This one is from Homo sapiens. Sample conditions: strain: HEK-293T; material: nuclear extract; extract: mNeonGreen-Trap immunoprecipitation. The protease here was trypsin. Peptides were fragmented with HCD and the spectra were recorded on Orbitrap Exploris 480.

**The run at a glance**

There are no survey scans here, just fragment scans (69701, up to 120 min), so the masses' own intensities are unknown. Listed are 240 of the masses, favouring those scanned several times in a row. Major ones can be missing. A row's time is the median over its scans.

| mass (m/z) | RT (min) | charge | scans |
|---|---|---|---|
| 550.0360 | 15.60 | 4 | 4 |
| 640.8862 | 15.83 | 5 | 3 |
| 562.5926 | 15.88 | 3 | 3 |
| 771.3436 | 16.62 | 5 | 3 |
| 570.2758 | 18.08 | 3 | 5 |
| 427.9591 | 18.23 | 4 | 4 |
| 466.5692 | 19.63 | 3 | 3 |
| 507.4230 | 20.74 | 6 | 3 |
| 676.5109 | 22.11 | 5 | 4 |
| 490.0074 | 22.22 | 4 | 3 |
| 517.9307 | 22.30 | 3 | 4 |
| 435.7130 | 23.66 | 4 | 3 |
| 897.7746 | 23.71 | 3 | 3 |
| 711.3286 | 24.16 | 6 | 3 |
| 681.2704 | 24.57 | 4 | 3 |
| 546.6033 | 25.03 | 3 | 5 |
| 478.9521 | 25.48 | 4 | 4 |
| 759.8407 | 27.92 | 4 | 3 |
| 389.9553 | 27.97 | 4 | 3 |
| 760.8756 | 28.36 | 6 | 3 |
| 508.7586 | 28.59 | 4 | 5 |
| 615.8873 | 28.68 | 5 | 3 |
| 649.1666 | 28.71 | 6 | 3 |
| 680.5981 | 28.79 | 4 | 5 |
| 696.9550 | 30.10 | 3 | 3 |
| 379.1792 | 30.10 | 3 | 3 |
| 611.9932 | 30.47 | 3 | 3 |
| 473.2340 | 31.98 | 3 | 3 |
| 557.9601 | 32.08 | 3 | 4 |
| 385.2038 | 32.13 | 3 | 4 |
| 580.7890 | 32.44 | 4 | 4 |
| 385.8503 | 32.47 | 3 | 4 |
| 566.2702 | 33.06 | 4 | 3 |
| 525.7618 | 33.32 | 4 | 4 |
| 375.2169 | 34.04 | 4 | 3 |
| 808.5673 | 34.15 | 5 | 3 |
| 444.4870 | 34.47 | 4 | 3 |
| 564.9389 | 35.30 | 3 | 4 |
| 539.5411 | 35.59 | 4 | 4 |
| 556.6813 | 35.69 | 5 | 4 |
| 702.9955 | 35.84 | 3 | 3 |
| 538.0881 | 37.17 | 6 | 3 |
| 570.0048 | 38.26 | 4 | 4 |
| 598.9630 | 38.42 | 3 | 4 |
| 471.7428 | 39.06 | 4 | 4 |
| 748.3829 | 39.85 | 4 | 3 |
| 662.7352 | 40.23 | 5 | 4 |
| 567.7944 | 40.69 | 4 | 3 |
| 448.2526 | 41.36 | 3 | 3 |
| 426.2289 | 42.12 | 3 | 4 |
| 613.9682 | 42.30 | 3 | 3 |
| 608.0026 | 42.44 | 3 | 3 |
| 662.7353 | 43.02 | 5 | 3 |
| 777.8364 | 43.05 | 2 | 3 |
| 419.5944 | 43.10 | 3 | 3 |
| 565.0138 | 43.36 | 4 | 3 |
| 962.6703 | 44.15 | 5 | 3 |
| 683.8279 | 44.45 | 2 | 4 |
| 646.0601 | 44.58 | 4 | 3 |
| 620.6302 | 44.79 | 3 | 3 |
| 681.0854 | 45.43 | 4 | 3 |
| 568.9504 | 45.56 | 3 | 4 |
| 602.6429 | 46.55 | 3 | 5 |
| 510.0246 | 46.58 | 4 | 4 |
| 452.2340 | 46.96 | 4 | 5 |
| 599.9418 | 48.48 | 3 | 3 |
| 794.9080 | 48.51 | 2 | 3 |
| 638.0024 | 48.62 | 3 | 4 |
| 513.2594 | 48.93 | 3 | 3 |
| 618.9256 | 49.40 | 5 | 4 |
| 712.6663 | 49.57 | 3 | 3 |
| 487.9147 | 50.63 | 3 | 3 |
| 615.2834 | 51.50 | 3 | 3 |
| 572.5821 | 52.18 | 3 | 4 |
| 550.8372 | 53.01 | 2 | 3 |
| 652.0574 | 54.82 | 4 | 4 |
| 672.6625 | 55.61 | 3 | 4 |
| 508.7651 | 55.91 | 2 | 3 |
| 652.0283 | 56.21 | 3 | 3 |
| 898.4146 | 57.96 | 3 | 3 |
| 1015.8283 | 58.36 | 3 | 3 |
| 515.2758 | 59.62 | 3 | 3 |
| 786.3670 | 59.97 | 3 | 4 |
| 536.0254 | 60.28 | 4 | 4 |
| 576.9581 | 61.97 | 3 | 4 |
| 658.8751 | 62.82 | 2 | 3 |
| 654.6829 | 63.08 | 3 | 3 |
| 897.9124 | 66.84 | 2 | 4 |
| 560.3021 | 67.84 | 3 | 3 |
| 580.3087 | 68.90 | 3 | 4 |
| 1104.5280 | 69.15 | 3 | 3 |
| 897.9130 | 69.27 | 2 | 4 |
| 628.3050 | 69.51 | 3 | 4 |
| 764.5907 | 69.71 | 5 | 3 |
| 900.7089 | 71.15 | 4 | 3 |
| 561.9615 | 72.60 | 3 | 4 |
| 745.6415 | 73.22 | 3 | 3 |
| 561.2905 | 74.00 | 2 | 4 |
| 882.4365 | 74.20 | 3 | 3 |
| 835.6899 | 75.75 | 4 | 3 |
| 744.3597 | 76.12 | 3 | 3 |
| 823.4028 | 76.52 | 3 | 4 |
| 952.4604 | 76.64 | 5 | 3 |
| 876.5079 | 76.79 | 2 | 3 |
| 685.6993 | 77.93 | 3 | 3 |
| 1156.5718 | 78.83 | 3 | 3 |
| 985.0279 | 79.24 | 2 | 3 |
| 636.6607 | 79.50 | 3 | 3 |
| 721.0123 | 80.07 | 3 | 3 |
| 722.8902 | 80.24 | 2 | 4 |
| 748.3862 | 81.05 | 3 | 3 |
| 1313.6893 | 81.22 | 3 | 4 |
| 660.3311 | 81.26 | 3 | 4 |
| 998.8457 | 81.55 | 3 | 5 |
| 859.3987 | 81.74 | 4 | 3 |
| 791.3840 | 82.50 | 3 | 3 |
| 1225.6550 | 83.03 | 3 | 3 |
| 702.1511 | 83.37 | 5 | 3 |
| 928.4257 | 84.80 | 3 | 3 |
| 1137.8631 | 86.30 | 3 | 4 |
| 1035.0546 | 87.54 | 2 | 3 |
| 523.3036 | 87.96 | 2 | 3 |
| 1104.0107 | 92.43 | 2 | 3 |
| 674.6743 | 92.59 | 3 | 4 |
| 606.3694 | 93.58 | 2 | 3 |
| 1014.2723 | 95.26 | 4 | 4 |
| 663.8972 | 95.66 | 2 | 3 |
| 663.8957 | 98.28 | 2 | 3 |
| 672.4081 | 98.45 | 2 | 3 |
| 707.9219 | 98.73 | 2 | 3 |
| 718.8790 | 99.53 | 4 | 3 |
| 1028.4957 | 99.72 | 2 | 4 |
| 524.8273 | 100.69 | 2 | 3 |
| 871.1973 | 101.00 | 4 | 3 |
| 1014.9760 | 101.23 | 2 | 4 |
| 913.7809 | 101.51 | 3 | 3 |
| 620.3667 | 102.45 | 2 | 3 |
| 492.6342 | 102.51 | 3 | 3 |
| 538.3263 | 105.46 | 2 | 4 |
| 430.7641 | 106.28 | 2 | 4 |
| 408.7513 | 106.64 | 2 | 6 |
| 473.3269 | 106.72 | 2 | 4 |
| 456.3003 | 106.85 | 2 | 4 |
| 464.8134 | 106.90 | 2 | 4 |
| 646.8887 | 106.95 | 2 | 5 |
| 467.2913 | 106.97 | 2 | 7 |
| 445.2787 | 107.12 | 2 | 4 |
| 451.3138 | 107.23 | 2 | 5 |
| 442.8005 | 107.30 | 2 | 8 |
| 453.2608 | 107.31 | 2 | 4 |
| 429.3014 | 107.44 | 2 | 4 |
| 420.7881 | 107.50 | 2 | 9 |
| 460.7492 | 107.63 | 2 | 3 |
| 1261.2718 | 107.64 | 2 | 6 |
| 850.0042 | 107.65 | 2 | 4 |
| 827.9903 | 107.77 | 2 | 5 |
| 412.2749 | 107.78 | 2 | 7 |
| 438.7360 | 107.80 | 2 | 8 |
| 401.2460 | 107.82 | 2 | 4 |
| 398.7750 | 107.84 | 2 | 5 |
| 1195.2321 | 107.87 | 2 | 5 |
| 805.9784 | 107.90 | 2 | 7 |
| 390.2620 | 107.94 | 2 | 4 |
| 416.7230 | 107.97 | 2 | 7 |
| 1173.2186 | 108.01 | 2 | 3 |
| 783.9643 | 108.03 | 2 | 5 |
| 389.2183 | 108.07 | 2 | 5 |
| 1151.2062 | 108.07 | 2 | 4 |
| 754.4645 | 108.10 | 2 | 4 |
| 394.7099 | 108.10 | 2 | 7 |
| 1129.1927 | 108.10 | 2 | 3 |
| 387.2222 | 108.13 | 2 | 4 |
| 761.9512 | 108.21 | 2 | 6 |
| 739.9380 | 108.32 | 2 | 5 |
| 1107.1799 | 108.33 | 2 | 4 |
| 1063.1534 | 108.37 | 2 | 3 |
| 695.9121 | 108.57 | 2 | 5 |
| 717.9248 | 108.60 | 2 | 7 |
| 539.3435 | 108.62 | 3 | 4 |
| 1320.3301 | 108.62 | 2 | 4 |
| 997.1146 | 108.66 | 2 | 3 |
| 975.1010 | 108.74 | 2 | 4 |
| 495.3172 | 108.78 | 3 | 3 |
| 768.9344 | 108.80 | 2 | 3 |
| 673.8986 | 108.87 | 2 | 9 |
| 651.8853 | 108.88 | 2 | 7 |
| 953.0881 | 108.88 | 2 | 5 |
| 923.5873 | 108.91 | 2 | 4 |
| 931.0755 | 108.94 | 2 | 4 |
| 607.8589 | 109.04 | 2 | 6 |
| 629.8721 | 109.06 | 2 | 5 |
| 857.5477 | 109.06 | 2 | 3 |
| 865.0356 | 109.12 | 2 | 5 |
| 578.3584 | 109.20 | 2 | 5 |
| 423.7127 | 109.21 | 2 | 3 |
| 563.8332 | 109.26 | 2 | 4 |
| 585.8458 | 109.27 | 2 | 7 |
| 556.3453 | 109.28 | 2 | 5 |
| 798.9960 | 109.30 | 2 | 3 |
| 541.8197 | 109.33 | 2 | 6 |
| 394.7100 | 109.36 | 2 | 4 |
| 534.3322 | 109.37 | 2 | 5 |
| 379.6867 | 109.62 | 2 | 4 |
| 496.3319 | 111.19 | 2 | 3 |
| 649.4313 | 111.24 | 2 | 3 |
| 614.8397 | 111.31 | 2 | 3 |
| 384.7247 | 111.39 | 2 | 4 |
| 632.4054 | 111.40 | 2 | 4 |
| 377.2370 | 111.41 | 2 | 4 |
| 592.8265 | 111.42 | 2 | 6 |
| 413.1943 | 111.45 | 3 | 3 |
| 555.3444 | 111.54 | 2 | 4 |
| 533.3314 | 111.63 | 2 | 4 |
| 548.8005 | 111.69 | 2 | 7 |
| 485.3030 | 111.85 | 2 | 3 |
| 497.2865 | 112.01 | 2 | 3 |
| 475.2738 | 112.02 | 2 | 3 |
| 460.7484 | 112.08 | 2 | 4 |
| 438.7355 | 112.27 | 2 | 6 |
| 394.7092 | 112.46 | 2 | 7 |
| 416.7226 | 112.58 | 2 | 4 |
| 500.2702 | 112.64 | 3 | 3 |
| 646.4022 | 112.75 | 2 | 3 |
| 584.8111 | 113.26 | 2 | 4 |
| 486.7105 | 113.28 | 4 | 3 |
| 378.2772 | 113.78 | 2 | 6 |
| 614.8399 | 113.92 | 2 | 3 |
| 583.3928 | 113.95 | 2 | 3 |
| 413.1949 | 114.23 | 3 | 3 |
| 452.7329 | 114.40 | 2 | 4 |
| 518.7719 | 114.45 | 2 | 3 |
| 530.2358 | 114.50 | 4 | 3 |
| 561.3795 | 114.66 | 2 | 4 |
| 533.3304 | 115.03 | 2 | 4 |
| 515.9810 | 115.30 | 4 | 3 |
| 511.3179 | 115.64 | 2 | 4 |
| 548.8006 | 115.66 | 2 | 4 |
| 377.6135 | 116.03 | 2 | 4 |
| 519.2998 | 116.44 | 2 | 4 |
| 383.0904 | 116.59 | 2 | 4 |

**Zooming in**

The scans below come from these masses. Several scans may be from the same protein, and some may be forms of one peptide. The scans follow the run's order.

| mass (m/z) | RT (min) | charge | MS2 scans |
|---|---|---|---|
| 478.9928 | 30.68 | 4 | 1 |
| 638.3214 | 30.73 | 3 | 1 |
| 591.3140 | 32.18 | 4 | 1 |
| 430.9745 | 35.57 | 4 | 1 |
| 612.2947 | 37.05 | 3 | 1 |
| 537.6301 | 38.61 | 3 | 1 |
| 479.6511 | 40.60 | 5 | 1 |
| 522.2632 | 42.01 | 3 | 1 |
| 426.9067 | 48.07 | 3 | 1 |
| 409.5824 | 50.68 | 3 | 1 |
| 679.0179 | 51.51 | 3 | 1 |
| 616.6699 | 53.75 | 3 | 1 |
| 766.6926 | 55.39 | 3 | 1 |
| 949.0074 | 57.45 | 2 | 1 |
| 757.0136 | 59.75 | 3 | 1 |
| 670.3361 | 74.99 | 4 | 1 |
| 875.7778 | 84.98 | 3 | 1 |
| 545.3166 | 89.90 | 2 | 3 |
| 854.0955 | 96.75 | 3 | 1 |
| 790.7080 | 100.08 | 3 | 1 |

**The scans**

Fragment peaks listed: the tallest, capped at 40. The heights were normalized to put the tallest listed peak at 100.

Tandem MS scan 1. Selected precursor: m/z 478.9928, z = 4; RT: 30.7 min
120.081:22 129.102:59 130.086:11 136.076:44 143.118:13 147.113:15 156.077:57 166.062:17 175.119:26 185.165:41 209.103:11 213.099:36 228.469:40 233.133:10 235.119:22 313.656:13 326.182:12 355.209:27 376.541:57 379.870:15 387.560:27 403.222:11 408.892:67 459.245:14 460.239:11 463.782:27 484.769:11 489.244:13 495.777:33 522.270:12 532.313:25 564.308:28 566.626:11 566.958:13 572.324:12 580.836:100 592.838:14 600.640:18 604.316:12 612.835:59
Top candidate: NTLRLEKEESSHYIGH
Certainty: 90%
Protein: G2/M phase-specific E3 ubiquitin-protein ligase (G2E3, Q7L622)
Explained peaks: 156.08 y1, 136.08 imm. Y, 213.10 y2, 489.24 y4, 566.96 y14^3 isotope, 313.66 y5^2, 326.18 y3, 566.63 y14^3

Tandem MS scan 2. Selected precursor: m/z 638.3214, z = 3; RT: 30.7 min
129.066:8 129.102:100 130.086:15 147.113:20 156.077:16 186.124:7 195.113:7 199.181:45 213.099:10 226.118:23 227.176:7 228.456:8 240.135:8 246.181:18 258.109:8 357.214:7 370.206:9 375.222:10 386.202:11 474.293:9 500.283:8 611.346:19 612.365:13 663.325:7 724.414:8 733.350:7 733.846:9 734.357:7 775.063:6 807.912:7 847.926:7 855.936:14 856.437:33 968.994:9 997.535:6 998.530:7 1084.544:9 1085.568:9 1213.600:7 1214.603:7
Top candidate: NTLRLEKEESSHYIGH
Certainty: 60%
Protein: G2/M phase-specific E3 ubiquitin-protein ligase (G2E3, Q7L622), if the peptide is right
Explained peaks: 156.08 y1, 213.10 y2
Apparently also in the isolation window: IIKEQPQPSGKQESGSEIHVEVK (4+), giving 147.11 y1, 227.18 b2, 246.18 y2, 375.22 y3, 474.29 y4, 997.54 y9, 1213.60 y11

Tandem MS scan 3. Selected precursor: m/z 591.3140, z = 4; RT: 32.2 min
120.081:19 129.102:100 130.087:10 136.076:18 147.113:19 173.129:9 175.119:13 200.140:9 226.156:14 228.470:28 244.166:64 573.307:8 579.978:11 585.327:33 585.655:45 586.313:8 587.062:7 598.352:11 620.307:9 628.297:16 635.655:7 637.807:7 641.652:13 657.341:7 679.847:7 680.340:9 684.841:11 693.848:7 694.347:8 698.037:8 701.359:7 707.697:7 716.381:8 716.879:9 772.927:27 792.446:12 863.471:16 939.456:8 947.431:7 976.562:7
Top candidate: KLDSTQTTHSSSLIAGHTGPVPK
Certainty: 90%
Protein: Ubinuclein-2 (UBN2, Q6ZU65)
Explained peaks: 129.10 y1-H2O, 244.17 y2, 147.11 y1, 863.47 y9, 628.30 b12-H2O^2, 226.16 y2-H2O, 641.65 b19^3, 792.45 y8, 684.84 b13-H2O^2, 598.35 y6, 130.09 y1-NH3, 694.35 b13^2 isotope, 976.56 y10, 707.70 y21^3, 693.85 b13^2, 587.06 precursor-NH3^4

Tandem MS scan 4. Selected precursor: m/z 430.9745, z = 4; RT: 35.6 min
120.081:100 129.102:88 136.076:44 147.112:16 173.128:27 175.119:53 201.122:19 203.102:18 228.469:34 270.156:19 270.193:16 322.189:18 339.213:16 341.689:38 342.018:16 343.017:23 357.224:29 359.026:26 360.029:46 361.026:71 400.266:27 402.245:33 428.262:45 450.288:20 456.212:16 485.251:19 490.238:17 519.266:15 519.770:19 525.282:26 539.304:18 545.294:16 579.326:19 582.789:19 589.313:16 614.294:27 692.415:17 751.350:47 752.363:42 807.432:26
Top candidate: RISAEDGLKHEYFR
Certainty: 99%
Protein: Cyclin-dependent kinase 11B (CDK11B, P21127) (or a close relative)
Explained peaks: 120.08 imm. F, 175.12 y1, 751.35 y5, 428.26 b4, 136.08 imm. Y, 357.22 b3, 614.29 y4, 400.27 a4, 173.13 int(IS-CO), 525.28 y8^2, 485.25 y3, 582.79 y9^2, 201.12 int(IS), 322.19 y2, 270.19 b2, 339.21 b3-H2O, 545.29 b10-H2O^2

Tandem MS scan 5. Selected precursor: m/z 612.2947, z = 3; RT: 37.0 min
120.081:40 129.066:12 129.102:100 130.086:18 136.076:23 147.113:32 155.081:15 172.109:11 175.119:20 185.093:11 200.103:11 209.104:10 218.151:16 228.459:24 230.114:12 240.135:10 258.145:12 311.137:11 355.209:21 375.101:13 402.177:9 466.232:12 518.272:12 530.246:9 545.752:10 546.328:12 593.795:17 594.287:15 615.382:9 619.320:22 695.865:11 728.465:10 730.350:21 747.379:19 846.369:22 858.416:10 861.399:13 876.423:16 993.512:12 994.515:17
Top candidate: MASTRSIELEHFEER
Certainty: 90%
Protein: Serine/threonine-protein kinase DCLK2 (DCLK2, Q8N568)
Explained peaks: 120.08 imm. F, 846.37 y6, 730.35 b7-NH3, 175.12 y1, 747.38 b7, 876.42 b8, 858.42 b8-H2O, 530.25 b5-NH3

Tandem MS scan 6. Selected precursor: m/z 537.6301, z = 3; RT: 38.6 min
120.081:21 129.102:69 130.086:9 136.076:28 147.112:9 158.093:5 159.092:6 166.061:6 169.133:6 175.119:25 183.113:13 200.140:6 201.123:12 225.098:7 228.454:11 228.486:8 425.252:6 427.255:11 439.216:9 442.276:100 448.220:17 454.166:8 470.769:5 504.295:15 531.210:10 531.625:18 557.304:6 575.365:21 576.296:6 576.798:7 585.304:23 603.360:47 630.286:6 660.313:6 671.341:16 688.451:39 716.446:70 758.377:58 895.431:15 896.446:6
Top candidate: RIFSVIHSNDPVAR
Certainty: 99%
Protein: Integrator complex subunit 7 (INTS7, Q9NVH2)
Explained peaks: 442.28 y4, 716.45 b6, 758.38 y7, 603.36 b5, 688.45 a6, 175.12 y1, 585.30 b10^2, 120.08 imm. F, 575.37 a5, 531.63 precursor-H2O^3, 448.22 y8^2, 671.34 y6, 504.30 b4, 895.43 y8, 427.26 b7^2, 439.22 y8-H2O^2, 454.17 int(HSND), 225.10 int(HS), 576.80 b10-NH3^2, 576.30 b10-H2O^2, 557.30 y5, 425.25 y4-NH3, 470.77 b8^2, 158.09 y1-NH3

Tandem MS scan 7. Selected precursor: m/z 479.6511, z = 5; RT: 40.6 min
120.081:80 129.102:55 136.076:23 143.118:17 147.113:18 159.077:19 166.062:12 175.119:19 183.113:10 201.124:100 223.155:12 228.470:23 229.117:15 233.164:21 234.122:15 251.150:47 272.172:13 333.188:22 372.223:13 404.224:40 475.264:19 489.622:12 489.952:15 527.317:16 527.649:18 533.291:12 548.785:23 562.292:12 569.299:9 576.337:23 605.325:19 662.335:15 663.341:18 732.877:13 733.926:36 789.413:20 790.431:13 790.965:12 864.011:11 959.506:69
Top candidate: LGLSVFTHHRVESGGPGTSAASAR
Certainty: 90%
Protein: Multiple myeloma tumor-associated protein 2 (MMTAG2, Q9BU76)
Explained peaks: 120.08 imm. F, 404.22 y4, 333.19 y3, 789.41 b15^2, 475.26 y5, 175.12 y1, 663.34 y7, 143.12 a2, 562.29 y6

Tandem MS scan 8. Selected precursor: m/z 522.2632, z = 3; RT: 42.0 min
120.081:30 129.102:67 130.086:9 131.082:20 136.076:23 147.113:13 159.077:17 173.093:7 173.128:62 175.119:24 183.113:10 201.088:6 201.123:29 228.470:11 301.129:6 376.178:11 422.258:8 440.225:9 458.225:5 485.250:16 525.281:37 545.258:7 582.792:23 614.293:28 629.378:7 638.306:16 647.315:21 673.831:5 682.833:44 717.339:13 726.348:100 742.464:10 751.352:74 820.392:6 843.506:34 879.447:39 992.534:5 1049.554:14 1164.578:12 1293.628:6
Relative to scan 4, this peptide measures about 156.10 Da lighter. The peaks in common include that scan's y1, y3, y4, y5, y8^2 and y9^2. Shifted by that mass: that scan's b3 to 201.12 (b2 here).
Top candidate: ISAEDGLKHEYFR
Certainty: 99%
Protein: Cyclin-dependent kinase 11B (CDK11B, P21127) (or a close relative)
Explained peaks: 726.35 y12^2, 751.35 y5, 173.13 a2, 682.83 y11^2, 879.45 y6, 525.28 y8^2, 120.08 imm. F, 201.12 b2, 614.29 y4, 175.12 y1, 582.79 y9^2, 136.08 imm. Y, 647.32 y10^2, 131.08 int(SA-CO), 159.08 int(SA), 485.25 y3, 638.31 y10-H2O^2, 1049.55 y8, 717.34 y12-H2O^2, 1164.58 y9, 376.18 y5^2, 183.11 b2-H2O, 440.23 y6^2, 173.09 int(AE-CO), 201.09 int(AE), 1293.63 y10, 673.83 y11-H2O^2, 992.53 y7

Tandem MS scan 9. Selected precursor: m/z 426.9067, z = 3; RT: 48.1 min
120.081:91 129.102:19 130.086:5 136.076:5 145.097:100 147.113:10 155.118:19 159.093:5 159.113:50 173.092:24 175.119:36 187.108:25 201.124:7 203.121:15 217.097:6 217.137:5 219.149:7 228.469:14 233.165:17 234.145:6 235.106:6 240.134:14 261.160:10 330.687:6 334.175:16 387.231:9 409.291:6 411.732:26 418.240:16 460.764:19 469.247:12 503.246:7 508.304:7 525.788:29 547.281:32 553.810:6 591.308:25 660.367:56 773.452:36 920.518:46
Top candidate: TASVFLLEKDR
Certainty: 99%
Protein: THO complex subunit 3 (THOC3, Q96J01)
Explained peaks: 145.10 a2, 120.08 imm. F, 660.37 y5, 159.11 int(SV-CO), 920.52 y7, 773.45 y6, 175.12 y1, 547.28 y4, 187.11 int(SV), 173.09 b2, 460.76 y7^2, 233.17 int(FL-CO), 418.24 y3, 334.18 int(SVF), 261.16 int(FL), 387.23 y6^2, 330.69 y5^2, 553.81 y9^2

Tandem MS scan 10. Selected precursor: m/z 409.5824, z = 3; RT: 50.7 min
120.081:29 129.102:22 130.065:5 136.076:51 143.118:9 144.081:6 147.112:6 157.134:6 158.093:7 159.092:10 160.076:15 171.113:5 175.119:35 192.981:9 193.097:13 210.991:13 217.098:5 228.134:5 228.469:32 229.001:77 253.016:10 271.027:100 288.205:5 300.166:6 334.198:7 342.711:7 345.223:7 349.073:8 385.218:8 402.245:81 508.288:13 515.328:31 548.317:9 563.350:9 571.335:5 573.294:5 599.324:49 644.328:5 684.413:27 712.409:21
Top candidate: TNRLNILGGLR
Certainty: 99%
Protein: Mitochondrial adenyl nucleotide antiporter SLC25A23 (SLC25A23, Q9BV35)
Explained peaks: 402.25 y4, 599.32 b5, 175.12 y1, 515.33 y5, 684.41 a6, 712.41 b6, 563.35 y10^2, 385.22 y4-NH3, 158.09 y1-NH3, 345.22 y3, 300.17 b5^2, 288.21 y2, 228.13 int(LGG)

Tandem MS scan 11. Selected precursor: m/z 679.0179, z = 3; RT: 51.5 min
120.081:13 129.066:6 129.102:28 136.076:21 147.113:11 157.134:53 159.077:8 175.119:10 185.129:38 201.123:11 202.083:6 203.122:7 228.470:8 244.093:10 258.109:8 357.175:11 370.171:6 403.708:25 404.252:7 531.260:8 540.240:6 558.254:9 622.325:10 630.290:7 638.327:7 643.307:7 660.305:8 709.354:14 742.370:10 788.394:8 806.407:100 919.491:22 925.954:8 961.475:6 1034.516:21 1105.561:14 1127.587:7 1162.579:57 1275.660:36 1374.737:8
Top candidate: LASTNSSVLGADLPSSMKEK
Certainty: 99%
Protein: Treacle protein (TCOF1, Q13428)
Explained peaks: 806.41 y7, 1162.58 y11, 157.13 a2, 185.13 b2, 1275.66 y12, 129.10 y1-H2O, 403.71 y7^2, 919.49 y8, 1034.52 y9, 1105.56 y10, 709.35 y6, 147.11 y1, 357.18 int(LGAD), 244.09 int(GAD), 622.33 y5, 742.37 b8-H2O, 660.31 int(PSSMKE), 925.95 y18^2, 788.39 y7-H2O, 159.08 int(AS), 531.26 int(PSSMK), 1374.74 y13, 643.31 b7-H2O, 638.33 y12^2, 404.25 y3, 961.48 y19^2, 202.08 int(NS), 129.07 int(GA)

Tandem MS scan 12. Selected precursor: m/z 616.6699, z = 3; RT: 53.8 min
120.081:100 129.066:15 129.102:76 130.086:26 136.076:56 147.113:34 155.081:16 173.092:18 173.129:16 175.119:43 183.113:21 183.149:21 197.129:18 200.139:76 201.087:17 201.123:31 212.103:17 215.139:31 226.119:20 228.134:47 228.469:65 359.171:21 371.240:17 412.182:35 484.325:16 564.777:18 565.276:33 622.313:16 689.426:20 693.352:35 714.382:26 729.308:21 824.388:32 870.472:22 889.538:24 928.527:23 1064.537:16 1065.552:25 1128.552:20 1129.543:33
Top candidate: NPAEPIAVQNNQQLALK
Certainty: 90%
Protein: Integrator complex subunit 7 (INTS7, Q9NVH2)
Explained peaks: 129.10 y1-H2O, 693.35 b7, 412.18 b4, 147.11 y1, 130.09 y1-NH3, 928.53 y8, 212.10 b2, 622.31 b6

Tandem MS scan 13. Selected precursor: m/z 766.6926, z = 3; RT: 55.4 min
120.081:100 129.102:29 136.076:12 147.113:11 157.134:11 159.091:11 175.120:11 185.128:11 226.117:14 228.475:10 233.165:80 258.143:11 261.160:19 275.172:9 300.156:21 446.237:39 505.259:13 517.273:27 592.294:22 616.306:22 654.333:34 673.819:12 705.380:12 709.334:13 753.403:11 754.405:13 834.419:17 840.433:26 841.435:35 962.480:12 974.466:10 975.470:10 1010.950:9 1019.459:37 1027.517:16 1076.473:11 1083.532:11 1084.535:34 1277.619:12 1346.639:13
Top candidate: FLGSDEEDKDSLQELSTEQK
Certainty: 90%
Protein: Nuclear pore complex protein Nup88 (NUP88, Q99567)
Explained peaks: 120.08 imm. F, 233.17 a2, 1019.46 y18^2, 129.10 y1-H2O, 592.29 y5, 261.16 b2, 834.42 y7, 505.26 y4, 962.48 y8, 705.38 y6, 1277.62 y11, 258.14 y2-NH3, 1076.47 b19^2, 147.11 y1, 1010.95 y18-NH3^2, 275.17 y2
Apparently also in the isolation window: IADFGWSVHAPSSR (2+), giving 175.12 y1, 185.13 b2, 300.16 b3, 446.24 y4, 517.27 y5, 654.33 y6, 753.40 y7, 840.43 y8, 1083.53 y10

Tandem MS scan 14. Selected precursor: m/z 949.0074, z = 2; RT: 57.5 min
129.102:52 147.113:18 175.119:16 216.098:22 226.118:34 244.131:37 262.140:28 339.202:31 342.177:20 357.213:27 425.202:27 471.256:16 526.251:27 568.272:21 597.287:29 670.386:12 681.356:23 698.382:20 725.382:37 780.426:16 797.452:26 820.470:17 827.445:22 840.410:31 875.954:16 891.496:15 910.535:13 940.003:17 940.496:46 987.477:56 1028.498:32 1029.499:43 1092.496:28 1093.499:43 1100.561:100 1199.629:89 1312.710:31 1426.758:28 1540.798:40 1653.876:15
Top candidate: DKLNNLVLFDKATYDK
Certainty: 99%
Protein: Small ribosomal subunit protein eS25 (RPS25, P62851)
Explained peaks: 1100.56 y9, 1199.63 y10, 987.48 y8, 129.10 y1-H2O, 940.50 precursor-NH3^2, 1540.80 y13, 244.13 b2, 725.38 y6, 226.12 b2-H2O, 1312.71 y11, 840.41 y7, 339.20 b3-H2O, 597.29 y5, 1426.76 y12, 262.14 y2, 357.21 b3, 425.20 y3, 526.25 y4, 797.45 b7, 681.36 b6-NH3, 827.45 y14^2, 568.27 b5-NH3, 342.18 int(LNN), 698.38 b6, 147.11 y1, 940.00 precursor-H2O^2, 780.43 b7-NH3, 471.26 b4, 875.95 b15^2, 891.50 y15^2, 1653.88 y14, 910.54 b8, 670.39 a6

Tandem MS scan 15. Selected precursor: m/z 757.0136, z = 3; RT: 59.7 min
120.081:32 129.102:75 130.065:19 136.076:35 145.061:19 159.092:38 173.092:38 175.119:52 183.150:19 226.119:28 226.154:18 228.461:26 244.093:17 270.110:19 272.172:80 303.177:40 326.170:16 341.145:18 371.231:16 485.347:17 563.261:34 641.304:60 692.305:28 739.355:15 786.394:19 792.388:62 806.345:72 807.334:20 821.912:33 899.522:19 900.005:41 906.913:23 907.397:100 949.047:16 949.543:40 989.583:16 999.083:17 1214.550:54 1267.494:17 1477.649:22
Top candidate: SGQDYKIPIDNMTNEMEQR
Certainty: 99%
Protein: Integrator complex subunit 7 (INTS7, Q9NVH2)
Explained peaks: 907.40 y7, 806.35 y6, 792.39 b7, 175.12 y1, 303.18 y2, 136.08 imm. Y, 563.26 y4, 692.31 y5, 1477.65 y12, 145.06 b2, 244.09 int(QD), 1267.49 y10, 326.17 int(PID)

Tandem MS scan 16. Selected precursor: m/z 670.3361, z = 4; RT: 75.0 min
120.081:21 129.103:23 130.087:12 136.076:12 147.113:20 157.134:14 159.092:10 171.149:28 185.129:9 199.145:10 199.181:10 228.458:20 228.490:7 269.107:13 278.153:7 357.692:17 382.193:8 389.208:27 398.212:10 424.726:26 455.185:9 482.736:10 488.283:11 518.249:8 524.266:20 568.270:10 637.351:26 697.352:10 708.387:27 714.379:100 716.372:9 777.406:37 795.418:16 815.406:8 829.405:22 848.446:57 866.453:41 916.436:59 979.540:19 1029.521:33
Top candidate: VVAFHESGHALVGWMLEHTEAVMK
Certainty: 90%
Protein: Mitochondrial inner membrane m-AAA protease component paraplegin (SPG7, Q9UQ90)
Explained peaks: 171.15 a2, 129.10 y1-H2O, 120.08 imm. F, 147.11 y1, 130.09 y1-NH3, 159.09 imm. W, 199.15 b2, 482.74 b9^2, 518.25 b10^2, 815.41 y7, 278.15 y2

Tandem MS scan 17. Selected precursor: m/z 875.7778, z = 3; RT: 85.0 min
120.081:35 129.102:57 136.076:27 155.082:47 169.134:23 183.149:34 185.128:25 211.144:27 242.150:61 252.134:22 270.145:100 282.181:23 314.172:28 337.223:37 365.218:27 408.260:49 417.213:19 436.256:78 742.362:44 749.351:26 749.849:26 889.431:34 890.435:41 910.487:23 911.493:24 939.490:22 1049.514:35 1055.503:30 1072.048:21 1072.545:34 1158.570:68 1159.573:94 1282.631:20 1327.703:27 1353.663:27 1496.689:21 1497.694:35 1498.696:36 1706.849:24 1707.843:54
Top candidate: LAELTPGFSGADIANICNEAALHAAR
Certainty: 90%
Protein: Mitochondrial inner membrane m-AAA protease component paraplegin (SPG7, Q9UQ90)
Explained peaks: 1159.57 b12, 890.44 y18-NH3^2, 120.08 imm. F, 1049.51 y21^2, 1055.50 y10, 314.17 b3, 1353.66 y13, 185.13 b2, 1282.63 y12

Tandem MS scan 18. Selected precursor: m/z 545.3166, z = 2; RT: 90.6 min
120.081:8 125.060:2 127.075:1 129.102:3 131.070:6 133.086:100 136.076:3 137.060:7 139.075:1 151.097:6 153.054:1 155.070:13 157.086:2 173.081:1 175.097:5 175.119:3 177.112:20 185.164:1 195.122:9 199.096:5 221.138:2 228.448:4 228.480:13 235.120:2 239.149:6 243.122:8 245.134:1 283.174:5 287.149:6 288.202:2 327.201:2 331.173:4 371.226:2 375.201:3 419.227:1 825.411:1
Top candidate: none found

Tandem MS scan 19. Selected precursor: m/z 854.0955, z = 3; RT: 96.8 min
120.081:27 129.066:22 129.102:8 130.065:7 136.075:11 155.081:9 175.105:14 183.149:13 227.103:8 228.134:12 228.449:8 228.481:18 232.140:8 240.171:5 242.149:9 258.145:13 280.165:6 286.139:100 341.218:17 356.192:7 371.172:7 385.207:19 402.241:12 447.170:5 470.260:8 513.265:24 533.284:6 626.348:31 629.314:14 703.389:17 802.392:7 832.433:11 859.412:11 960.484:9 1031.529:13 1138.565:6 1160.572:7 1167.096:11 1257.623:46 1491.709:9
Top candidate: QFGMAPGIGPISFPEAQEGLMGIGR
Certainty: 99%
Protein: Mitochondrial inner membrane m-AAA protease component paraplegin (SPG7, Q9UQ90)
Explained peaks: 1257.62 y12, 120.08 imm. F, 703.39 y7, 629.31 y12^2, 1031.53 y10, 228.13 int(GIG), 402.24 y4, 832.43 y8, 859.41 b9, 960.48 y9, 1491.71 y14, 232.14 y2, 802.39 b8, 1160.57 y11, 533.28 y5, 1138.57 b12-H2O, 447.17 b4-NH3

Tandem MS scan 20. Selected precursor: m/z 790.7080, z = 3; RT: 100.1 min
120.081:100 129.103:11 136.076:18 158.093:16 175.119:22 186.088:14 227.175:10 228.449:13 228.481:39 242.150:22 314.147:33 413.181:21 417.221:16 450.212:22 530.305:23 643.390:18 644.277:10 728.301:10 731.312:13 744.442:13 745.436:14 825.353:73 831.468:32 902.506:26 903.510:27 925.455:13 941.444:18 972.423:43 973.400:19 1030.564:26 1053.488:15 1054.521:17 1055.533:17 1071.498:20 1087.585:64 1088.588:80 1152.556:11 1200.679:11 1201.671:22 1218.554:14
Top candidate: IQYYQLDEVFVFPYDMGSR
Certainty: 99%
Protein: Palmitoyltransferase ZDHHC6 (ZDHHC6, Q9H6R6)
Explained peaks: 120.08 imm. F, 825.35 y7, 972.42 y8, 450.21 y4, 242.15 b2, 175.12 y1, 413.18 y7^2, 1071.50 y9, 136.08 imm. Y, 158.09 y1-NH3, 1053.49 b8, 1218.55 y10, 1152.56 b9, 728.30 y6
Apparently also in the isolation window: NAQMAQSPILLLGGAASTLLQNR (3+), giving 186.09 b2, 314.15 b3, 417.22 y3, 530.31 y4, 643.39 y5, 644.28 b6, 731.31 b7, 831.47 y7, 902.51 y8, 941.44 b9, 1030.56 y10, 1087.59 y11

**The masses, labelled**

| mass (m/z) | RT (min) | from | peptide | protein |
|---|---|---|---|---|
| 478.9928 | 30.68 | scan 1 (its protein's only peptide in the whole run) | NTLRLEKEESSHYIGH | G2E3 (rests on one peptide) |
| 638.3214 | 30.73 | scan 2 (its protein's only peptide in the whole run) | NTLRLEKEESSHYIGH (uncertain) | G2E3, if the peptide is right (rests on one peptide) |
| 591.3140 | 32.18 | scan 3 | KLDSTQTTHSSSLIAGHTGPVPK | UBN2 |
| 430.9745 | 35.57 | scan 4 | RISAEDGLKHEYFR | CDK11B (or a close relative) |
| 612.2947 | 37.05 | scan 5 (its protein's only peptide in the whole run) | MASTRSIELEHFEER | DCLK2 (rests on one peptide) |
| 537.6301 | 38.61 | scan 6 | RIFSVIHSNDPVAR | INTS7 |
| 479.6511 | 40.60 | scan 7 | LGLSVFTHHRVESGGPGTSAASAR | MMTAG2 |
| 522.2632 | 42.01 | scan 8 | ISAEDGLKHEYFR | CDK11B (or a close relative) |
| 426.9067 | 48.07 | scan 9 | TASVFLLEKDR | THOC3 |
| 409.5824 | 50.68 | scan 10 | TNRLNILGGLR | SLC25A23 |
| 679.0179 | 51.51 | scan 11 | LASTNSSVLGADLPSSMKEK | TCOF1 |
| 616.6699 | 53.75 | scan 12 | NPAEPIAVQNNQQLALK | INTS7 |
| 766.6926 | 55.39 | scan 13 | FLGSDEEDKDSLQELSTEQK | NUP88 |
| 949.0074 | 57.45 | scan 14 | DKLNNLVLFDKATYDK | RPS25 |
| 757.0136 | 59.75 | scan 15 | SGQDYKIPIDNMTNEMEQR | INTS7 |
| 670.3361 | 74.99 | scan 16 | VVAFHESGHALVGWMLEHTEAVMK | SPG7 |
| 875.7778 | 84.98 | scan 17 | LAELTPGFSGADIANICNEAALHAAR | SPG7 |
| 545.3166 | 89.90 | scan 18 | unknown | - |
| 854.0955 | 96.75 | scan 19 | QFGMAPGIGPISFPEAQEGLMGIGR | SPG7 |
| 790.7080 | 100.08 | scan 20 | IQYYQLDEVFVFPYDMGSR | ZDHHC6 |

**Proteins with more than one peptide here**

- Scans 4 and 8: 2 peptides of Cyclin-dependent kinase 11B (CDK11B, P21127). These scans cover residues 711-724 of its 795 residues. Each could also come from a close relative.
- Scans 6, 12 and 15: 3 peptides of Integrator complex subunit 7 (INTS7, Q9NVH2). These scans cover residues 106-119, 814-830 and 862-880 of its 962 residues.
- Scans 16, 17 and 19: 3 peptides of Mitochondrial inner membrane m-AAA protease component paraplegin (SPG7, Q9UQ90). These scans cover residues 509-534, 570-593 and 664-688 of its 795 residues.